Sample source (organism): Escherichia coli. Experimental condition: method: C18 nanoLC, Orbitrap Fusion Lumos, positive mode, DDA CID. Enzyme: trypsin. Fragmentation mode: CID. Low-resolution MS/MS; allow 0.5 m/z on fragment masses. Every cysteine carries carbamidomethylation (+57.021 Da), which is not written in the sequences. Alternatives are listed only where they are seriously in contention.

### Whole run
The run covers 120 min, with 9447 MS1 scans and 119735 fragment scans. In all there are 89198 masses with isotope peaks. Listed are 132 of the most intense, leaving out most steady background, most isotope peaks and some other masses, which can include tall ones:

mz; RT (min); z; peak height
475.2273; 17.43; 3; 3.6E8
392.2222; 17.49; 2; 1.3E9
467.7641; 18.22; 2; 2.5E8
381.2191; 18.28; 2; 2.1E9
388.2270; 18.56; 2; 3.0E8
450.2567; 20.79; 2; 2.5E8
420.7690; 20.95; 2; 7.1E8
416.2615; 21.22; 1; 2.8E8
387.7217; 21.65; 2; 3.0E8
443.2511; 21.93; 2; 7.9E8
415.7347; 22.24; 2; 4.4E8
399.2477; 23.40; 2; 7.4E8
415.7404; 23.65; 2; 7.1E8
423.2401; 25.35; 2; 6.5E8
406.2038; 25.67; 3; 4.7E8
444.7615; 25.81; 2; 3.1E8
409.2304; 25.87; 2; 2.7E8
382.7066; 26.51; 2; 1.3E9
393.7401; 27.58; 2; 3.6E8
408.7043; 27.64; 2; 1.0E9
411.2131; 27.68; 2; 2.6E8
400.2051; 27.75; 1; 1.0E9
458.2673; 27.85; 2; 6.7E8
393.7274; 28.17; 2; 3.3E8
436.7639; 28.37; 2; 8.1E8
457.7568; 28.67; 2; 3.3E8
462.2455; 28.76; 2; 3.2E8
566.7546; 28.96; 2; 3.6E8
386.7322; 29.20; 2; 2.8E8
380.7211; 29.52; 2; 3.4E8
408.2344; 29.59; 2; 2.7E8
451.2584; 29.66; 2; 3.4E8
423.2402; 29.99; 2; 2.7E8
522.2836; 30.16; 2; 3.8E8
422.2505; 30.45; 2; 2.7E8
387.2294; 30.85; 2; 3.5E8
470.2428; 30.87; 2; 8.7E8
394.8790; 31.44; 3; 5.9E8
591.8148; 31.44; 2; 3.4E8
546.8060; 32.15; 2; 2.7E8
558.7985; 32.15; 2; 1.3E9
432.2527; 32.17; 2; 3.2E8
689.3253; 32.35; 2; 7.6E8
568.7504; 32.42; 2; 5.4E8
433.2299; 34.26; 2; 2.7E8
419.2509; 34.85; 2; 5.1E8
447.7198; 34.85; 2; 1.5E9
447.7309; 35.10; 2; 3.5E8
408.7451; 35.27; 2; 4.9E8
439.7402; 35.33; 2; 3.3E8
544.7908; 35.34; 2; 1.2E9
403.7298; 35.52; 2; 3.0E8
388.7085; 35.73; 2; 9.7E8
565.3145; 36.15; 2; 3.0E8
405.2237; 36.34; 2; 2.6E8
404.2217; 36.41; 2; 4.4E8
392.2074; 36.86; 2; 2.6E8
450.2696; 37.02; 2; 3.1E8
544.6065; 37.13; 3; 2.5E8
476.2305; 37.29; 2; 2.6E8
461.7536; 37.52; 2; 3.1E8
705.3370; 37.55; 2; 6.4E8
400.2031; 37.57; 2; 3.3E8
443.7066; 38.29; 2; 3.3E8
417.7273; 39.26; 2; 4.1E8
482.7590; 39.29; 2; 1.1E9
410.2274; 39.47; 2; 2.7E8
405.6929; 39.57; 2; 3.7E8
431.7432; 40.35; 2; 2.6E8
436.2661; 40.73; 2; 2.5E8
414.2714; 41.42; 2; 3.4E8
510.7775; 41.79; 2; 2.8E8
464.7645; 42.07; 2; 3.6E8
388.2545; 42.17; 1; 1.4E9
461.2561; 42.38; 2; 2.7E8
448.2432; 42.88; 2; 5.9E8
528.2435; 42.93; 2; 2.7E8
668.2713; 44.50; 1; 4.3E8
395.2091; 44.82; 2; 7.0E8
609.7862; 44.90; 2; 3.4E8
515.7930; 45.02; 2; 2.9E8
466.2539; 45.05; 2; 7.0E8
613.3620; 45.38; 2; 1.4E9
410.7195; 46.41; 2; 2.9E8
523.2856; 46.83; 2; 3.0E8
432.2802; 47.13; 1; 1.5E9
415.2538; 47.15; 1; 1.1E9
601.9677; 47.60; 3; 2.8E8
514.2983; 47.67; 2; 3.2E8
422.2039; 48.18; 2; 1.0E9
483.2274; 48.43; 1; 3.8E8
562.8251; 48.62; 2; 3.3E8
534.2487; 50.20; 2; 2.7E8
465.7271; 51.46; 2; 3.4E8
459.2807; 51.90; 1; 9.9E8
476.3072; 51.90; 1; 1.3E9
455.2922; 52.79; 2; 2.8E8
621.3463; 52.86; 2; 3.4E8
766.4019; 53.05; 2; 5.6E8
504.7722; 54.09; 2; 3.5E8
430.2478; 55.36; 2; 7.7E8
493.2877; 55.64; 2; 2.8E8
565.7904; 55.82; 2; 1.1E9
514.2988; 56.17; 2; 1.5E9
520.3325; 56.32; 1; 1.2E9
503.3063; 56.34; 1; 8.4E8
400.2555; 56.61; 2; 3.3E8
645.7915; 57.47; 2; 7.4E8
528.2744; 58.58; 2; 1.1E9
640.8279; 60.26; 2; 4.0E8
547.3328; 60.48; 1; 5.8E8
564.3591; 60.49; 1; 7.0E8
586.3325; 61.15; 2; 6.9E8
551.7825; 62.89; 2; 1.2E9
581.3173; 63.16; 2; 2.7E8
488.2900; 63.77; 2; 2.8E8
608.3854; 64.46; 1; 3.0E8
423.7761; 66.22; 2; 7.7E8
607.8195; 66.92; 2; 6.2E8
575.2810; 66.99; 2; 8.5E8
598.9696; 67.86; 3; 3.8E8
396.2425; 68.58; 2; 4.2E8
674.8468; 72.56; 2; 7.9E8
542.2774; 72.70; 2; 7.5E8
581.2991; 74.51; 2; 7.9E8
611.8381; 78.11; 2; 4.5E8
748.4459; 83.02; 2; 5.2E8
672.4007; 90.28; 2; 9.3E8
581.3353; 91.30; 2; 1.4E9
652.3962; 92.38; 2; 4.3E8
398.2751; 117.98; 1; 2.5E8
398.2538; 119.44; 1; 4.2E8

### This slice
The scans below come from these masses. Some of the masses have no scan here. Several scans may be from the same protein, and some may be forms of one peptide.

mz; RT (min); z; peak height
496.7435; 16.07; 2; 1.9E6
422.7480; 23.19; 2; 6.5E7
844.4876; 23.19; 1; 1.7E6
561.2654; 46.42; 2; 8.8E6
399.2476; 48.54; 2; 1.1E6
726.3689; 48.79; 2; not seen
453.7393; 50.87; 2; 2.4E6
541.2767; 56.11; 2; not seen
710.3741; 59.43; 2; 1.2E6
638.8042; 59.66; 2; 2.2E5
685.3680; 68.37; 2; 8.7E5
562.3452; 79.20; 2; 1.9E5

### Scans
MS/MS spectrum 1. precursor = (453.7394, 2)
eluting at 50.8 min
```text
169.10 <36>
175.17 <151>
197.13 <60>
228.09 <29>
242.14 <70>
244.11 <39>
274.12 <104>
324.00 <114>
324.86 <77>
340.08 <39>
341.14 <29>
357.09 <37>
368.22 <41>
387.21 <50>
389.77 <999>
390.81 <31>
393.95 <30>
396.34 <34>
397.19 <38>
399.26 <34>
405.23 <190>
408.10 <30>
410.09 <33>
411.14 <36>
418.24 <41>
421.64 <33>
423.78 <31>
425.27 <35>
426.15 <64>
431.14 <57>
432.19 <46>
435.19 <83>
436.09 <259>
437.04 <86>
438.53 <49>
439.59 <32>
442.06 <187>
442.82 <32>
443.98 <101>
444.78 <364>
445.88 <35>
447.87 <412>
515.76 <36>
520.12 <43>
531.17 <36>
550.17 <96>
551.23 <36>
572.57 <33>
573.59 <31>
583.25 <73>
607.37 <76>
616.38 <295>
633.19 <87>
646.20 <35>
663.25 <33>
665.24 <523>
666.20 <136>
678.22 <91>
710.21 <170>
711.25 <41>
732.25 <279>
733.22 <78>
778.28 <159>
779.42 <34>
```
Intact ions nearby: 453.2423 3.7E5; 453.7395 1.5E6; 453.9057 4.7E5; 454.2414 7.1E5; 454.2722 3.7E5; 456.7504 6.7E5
Putative IDs:
#1 GAIDM[Dioxidation]IVR	90%
From: Acetyl-coenzyme A carboxylase carboxyl transferase subunit beta (accD, P0A9Q6)
Assignments: 175.17 is y1 | 242.14 is b3 | 274.12 is y2 | 357.09 is b4 | 387.21 is y3 | 389.77 is y6 2+ | 444.78 is p-H2O 2+ | 520.12 is b5 | 550.17 is y4 | 551.23 is y4 isotope | 633.19 is b6 | 665.24 is y5 | 666.20 is y5 isotope | 732.25 is b7 | 733.22 is b7 isotope | 778.28 is y6 | 779.42 is y6 isotope

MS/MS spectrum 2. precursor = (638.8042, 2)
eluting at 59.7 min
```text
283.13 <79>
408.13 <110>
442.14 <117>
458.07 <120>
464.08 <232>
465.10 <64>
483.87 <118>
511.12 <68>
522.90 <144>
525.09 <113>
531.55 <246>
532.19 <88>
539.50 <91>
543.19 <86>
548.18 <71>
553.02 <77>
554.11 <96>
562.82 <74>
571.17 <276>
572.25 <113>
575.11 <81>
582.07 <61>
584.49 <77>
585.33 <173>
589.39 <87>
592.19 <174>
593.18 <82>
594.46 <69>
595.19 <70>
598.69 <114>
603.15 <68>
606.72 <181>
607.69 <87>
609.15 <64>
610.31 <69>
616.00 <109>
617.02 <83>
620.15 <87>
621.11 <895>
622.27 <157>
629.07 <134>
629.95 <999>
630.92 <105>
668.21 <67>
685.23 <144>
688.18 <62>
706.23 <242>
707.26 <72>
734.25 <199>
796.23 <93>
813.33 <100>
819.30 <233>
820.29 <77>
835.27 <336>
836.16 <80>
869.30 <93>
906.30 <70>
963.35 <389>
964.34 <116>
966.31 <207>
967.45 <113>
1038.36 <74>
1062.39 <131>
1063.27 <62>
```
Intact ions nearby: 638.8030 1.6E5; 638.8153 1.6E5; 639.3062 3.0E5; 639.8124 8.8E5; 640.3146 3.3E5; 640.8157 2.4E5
Putative IDs:
#1 YFM[Oxidation]LNKPQGY	99%
From: Ribosomal small subunit pseudouridine synthase A (rsuA, P0AA45)
Assignments: 283.13 is a2 | 458.07 is b3 | 464.08 is y4 | 465.10 is y4 isotope | 483.87 is y8 2+ | 543.19 is a4 | 553.02 is b4-H2O | 571.17 is b4 | 572.25 is b4 isotope | 592.19 is y5 | 593.18 is y5 isotope | 629.95 is p-H2O 2+ | 668.21 is b5-NH3 | 685.23 is b5 | 688.18 is y6-H2O | 706.23 is y6 | 707.26 is y6 isotope | 796.23 is b6-NH3 | 813.33 is b6 | 819.30 is y7 | 820.29 is y7 isotope | 966.31 is y8 | 967.45 is y8 isotope | 1038.36 is b8

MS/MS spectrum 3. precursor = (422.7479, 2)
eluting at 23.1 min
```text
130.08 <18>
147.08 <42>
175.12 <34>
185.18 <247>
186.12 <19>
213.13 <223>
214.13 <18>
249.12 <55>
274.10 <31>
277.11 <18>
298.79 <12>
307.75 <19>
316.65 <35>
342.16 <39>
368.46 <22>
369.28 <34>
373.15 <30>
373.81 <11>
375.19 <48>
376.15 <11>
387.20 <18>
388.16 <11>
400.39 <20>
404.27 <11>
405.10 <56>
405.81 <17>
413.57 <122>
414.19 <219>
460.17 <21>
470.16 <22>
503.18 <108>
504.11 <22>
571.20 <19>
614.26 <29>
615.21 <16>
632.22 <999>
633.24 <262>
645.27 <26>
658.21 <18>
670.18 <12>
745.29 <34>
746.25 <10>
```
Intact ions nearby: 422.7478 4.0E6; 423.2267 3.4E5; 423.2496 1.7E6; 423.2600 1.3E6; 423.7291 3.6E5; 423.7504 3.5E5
Putative IDs:
#1 VIEQTVR	99%
From: Acetyl-coenzyme A carboxylase carboxyl transferase subunit beta (accD, P0A9Q6)
Assignments: 175.12 is y1 | 185.18 is a2 | 213.13 is b2 | 274.10 is y2 | 316.65 is y5 2+ | 342.16 is b3 | 373.15 is y6 2+ | 375.19 is y3 | 376.15 is y3 isotope | 413.57 is p-H2O 2+ | 470.16 is b4 | 503.18 is y4 | 504.11 is y4 isotope | 571.20 is b5 | 614.26 is y5-H2O | 632.22 is y5 | 633.24 is y5 isotope | 745.29 is y6 | 746.25 is y6 isotope

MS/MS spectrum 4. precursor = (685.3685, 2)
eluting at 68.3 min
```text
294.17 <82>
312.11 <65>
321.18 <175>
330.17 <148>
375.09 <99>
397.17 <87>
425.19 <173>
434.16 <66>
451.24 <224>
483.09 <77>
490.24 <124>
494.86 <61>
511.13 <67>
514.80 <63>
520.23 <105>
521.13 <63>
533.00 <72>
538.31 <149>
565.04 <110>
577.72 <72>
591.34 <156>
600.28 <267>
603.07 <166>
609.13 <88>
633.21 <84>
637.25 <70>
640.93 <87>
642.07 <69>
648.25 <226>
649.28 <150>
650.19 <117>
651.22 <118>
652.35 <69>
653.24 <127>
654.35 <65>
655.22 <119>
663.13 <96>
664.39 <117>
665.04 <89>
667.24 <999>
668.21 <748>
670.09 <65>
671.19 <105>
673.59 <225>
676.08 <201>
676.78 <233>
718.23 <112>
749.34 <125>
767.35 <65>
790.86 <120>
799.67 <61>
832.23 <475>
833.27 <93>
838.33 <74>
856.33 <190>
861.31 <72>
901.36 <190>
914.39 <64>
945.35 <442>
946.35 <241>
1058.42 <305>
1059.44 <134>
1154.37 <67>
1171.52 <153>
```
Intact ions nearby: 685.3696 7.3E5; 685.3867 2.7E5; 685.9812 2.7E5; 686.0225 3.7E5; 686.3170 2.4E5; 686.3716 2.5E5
Putative IDs:
#1 PTIIINDLDAER	99%
From: Regulator of nucleoside diphosphate kinase (rnk, P0AFW6)
Assignments: 294.17 is b3-H2O | 312.11 is b3 | 375.09 is y3 | 397.17 is a4 | 425.19 is b4 | 490.24 is y4 | 520.23 is b5-H2O | 538.31 is b5 | 603.07 is y5 | 637.25 is y11 2+ | 652.35 is b6 | 718.23 is y6 | 749.34 is b7-H2O | 767.35 is b7 | 832.23 is y7 | 833.27 is y7 isotope | 945.35 is y8 | 946.35 is y8 isotope | 1058.42 is y9 | 1059.44 is y9 isotope | 1171.52 is y10

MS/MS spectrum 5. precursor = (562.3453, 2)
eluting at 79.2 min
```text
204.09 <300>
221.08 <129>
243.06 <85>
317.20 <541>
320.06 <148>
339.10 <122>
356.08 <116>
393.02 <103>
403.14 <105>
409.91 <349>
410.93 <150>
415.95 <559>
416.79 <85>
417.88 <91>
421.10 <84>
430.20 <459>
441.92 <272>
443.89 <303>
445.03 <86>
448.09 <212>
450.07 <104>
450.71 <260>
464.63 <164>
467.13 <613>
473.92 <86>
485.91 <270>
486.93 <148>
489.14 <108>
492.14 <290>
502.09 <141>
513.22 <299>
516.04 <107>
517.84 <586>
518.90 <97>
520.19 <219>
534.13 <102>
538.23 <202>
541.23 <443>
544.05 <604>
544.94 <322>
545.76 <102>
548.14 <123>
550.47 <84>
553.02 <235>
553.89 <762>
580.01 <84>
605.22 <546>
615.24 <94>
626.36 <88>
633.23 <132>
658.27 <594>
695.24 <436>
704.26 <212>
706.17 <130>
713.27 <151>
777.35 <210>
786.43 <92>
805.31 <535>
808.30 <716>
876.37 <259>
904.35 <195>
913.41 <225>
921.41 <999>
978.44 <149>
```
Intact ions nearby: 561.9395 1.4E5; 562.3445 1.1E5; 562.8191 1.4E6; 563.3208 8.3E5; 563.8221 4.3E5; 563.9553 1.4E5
Putative IDs:
#1 PLSLSLPLQR	95%
From: Serine/threonine-protein kinase toxin HipA (hipA, P23874)
Assignments: 513.22 is y4 | 626.36 is y5 | 713.27 is y6 | 913.41 is y8

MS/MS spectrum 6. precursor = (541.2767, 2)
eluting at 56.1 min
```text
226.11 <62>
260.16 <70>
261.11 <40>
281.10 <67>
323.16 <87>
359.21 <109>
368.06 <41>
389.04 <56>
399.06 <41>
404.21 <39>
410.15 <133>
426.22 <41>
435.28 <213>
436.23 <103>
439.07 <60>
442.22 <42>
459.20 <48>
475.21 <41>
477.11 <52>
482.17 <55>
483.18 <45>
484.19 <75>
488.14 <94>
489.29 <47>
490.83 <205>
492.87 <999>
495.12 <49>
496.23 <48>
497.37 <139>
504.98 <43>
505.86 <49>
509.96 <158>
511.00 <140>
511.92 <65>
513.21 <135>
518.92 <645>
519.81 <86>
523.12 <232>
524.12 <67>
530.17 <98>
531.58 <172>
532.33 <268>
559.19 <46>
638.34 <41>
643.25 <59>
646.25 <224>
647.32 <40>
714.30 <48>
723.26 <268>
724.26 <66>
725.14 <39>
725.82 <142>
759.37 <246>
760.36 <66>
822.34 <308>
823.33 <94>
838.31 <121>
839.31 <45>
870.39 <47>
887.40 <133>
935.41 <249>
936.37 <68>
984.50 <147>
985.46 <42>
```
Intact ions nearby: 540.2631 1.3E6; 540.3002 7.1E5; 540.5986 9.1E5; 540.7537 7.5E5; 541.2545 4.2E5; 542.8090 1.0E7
Putative IDs:
#1 M[Dioxidation]GFAIAAAAAR	40%
From: Coenzyme A biosynthesis bifunctional protein CoaBC (coaBC, P0ABQ0), if the peptide is right
Assignments: 368.06 is b3 | 439.07 is b4 | 442.22 is y5-NH3 | 459.20 is y5 | 513.21 is y6-NH3 | 530.17 is y6 | 532.33 is p-H2O 2+ | 643.25 is y7 | 714.30 is y8

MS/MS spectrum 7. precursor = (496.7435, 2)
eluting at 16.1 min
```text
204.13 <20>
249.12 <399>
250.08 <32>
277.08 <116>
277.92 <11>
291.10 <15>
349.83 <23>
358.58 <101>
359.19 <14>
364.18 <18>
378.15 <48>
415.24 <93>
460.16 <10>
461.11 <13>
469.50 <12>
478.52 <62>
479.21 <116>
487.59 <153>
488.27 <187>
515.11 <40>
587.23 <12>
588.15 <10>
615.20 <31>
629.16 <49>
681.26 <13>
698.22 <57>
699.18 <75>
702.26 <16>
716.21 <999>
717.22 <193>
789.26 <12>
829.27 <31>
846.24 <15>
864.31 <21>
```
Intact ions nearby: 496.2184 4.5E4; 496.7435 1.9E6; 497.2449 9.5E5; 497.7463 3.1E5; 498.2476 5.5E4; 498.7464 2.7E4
Putative IDs:
#1 YISNHSSGK	99%
From: Coenzyme A biosynthesis bifunctional protein CoaBC (coaBC, P0ABQ0)
Assignments: 204.13 is y2 | 249.12 is a2 | 277.08 is b2 | 291.10 is y3 | 349.83 is y7-H2O 2+ | 358.58 is y7 2+ | 378.15 is y4 | 415.24 is y8 2+ | 487.59 is p-H2O 2+ | 515.11 is y5 | 615.20 is b5 | 629.16 is y6 | 698.22 is y7-H2O | 699.18 is y7-NH3 | 702.26 is b6 | 716.21 is y7 | 717.22 is y7 isotope | 789.26 is b7

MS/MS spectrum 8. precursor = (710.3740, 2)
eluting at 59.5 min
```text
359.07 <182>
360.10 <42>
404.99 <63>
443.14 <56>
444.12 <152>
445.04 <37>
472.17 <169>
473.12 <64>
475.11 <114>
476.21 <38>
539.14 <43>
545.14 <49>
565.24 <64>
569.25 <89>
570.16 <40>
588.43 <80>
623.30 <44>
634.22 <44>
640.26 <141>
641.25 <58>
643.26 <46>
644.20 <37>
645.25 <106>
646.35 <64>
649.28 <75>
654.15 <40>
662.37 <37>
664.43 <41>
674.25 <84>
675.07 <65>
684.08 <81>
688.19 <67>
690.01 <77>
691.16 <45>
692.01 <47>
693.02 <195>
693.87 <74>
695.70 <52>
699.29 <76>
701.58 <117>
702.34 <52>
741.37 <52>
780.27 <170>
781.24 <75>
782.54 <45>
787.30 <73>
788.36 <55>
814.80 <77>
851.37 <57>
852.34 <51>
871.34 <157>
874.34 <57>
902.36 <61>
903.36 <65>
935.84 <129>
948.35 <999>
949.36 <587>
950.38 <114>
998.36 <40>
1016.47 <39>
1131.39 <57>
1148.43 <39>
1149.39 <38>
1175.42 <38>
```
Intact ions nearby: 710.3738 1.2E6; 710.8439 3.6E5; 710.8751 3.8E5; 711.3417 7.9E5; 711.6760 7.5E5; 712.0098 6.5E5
Putative IDs:
#1 LMNLPAPNPEAPR	99%
From: Acetyl-coenzyme A carboxylase carboxyl transferase subunit beta (accD, P0A9Q6)
Assignments: 359.07 is b3 | 360.10 is b3 isotope | 444.12 is a4 | 472.17 is y4 or b4 | 569.25 is y5 or b5 | 623.30 is b6-NH3 | 640.26 is b6 | 641.25 is b6 isotope | 701.58 is p-H2O 2+ | 780.27 is y7 | 781.24 is y7 isotope | 948.35 is y9 | 949.36 is y9 isotope | 1131.39 is b11-NH3 | 1148.43 is b11

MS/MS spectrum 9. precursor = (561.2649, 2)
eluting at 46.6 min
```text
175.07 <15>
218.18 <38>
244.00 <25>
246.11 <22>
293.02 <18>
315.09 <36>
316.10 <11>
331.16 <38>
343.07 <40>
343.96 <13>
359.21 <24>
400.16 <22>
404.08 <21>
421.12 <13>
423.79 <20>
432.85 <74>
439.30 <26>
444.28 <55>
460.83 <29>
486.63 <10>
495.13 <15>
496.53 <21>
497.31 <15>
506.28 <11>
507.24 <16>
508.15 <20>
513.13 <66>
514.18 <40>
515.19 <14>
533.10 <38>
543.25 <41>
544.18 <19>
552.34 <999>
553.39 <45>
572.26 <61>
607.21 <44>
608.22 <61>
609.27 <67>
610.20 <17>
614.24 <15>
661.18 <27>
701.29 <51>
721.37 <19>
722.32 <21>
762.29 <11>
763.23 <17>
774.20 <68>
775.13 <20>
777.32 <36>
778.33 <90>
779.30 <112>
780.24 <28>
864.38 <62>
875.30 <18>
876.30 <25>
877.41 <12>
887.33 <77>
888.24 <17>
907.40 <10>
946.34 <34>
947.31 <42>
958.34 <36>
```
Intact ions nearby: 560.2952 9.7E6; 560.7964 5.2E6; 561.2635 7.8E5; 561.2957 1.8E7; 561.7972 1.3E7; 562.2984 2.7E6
Putative IDs:
#1 YESDGGPGIAR	99%
From: Serine/threonine-protein kinase toxin HipA (hipA, P23874)
Assignments: 246.11 is y2 | 359.21 is y3 | 513.13 is y5 | 552.34 is p-H2O 2+ | 876.30 is b9 | 877.41 is b9 isotope | 947.31 is b10 | 958.34 is y10

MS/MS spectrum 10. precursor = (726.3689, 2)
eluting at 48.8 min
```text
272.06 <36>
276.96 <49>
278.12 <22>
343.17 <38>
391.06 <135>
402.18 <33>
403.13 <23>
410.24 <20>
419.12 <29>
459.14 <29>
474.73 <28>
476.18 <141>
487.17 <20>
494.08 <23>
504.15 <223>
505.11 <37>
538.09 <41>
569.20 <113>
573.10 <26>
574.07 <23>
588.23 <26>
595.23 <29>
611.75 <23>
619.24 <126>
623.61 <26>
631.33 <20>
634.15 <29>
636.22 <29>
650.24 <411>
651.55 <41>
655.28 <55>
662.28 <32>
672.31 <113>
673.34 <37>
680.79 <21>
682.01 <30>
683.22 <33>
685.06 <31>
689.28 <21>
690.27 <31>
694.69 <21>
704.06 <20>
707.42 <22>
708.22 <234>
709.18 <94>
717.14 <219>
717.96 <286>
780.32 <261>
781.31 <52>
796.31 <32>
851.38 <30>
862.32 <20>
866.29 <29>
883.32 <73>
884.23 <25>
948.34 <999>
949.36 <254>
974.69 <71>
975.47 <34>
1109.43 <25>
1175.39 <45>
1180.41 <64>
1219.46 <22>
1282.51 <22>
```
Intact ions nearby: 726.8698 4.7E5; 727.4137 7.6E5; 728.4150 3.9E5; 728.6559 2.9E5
Relative to scan 8, this peptide measures about 31.99 Da heavier. Recurring here: that scan's y7 and y9. Moved by the same mass: that scan's b3 to 391.06, b6 to 672.31, b11 to 1180.41.
Putative IDs:
#1 LM[Dioxidation]NLPAPNPEAPR	85%
From: Acetyl-coenzyme A carboxylase carboxyl transferase subunit beta (accD, P0A9Q6)
Assignments: 272.06 is y2 | 276.96 is b2 | 343.17 is y3 | 391.06 is b3 | 474.73 is y9 2+ | 476.18 is a4 | 487.17 is b4-NH3 | 504.15 is b4 | 505.11 is b4 isotope | 569.20 is y5 | 588.23 is y11 2+ | 655.28 is b6-NH3 | 672.31 is b6 | 673.34 is b6 isotope | 683.22 is y6 | 717.14 is p-H2O 2+ | 780.32 is y7 | 781.31 is y7 isotope | 851.38 is y8 | 866.29 is b8-NH3 | 883.32 is b8 | 884.23 is b8 isotope | 948.34 is y9 | 949.36 is y9 isotope | 1109.43 is b10 | 1180.41 is b11

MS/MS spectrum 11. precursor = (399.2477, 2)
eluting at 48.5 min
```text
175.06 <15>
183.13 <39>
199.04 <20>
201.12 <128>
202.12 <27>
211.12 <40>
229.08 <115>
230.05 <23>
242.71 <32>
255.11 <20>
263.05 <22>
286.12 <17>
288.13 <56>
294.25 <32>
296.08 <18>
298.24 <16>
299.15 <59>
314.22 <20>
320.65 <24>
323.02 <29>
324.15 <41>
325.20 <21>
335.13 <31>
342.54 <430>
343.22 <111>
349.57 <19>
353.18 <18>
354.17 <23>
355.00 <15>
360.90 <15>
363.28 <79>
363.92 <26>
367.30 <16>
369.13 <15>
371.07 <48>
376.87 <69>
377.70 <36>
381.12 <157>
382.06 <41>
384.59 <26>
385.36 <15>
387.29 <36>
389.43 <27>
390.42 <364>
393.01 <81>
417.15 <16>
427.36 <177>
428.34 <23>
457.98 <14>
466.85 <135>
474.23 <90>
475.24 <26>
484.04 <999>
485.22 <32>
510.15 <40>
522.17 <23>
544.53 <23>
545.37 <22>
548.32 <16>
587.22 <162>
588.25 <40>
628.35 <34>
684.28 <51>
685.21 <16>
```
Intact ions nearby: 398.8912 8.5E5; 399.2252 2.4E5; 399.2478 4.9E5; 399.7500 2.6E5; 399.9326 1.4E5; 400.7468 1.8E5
Putative IDs:
#1 LPIGEIR	99%
From: Serine/threonine-protein kinase toxin HipA (hipA, P23874)
Assignments: 175.06 is y1 | 183.13 is a2 | 211.12 is b2 | 288.13 is y2 | 324.15 is b3 | 342.54 is y6 2+ | 381.12 is b4 | 382.06 is b4 isotope | 390.42 is p-H2O 2+ | 474.23 is y4 | 475.24 is y4 isotope | 510.15 is b5 | 587.22 is y5 | 588.25 is y5 isotope | 684.28 is y6 | 685.21 is y6 isotope

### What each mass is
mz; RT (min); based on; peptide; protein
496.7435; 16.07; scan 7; YISNHSSGK; coaBC
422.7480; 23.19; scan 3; VIEQTVR; accD
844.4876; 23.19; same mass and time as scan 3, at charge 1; VIEQTVR; accD
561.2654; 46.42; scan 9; YESDGGPGIAR; hipA
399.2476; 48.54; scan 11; LPIGEIR; hipA
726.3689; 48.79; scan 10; LM[Dioxidation]NLPAPNPEAPR; accD
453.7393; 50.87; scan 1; GAIDM[Dioxidation]IVR; accD
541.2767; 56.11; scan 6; M[Dioxidation]GFAIAAAAAR (only a guess); coaBC, if the peptide is right
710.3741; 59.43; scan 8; LMNLPAPNPEAPR; accD
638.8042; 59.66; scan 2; YFM[Oxidation]LNKPQGY; rsuA
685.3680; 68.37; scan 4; PTIIINDLDAER; rnk
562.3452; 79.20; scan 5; PLSLSLPLQR; hipA

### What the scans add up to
- Scans 1, 3, 8 and 10: 3 peptides of Acetyl-coenzyme A carboxylase carboxyl transferase subunit beta (accD, P0A9Q6). These scans cover residues 232-238, 255-262 and 277-289 of its 304 residues.
- Scans 5, 9 and 11: 3 peptides of Serine/threonine-protein kinase toxin HipA (hipA, P23874). These scans cover residues 40-49, 182-188 and 267-277 of its 440 residues.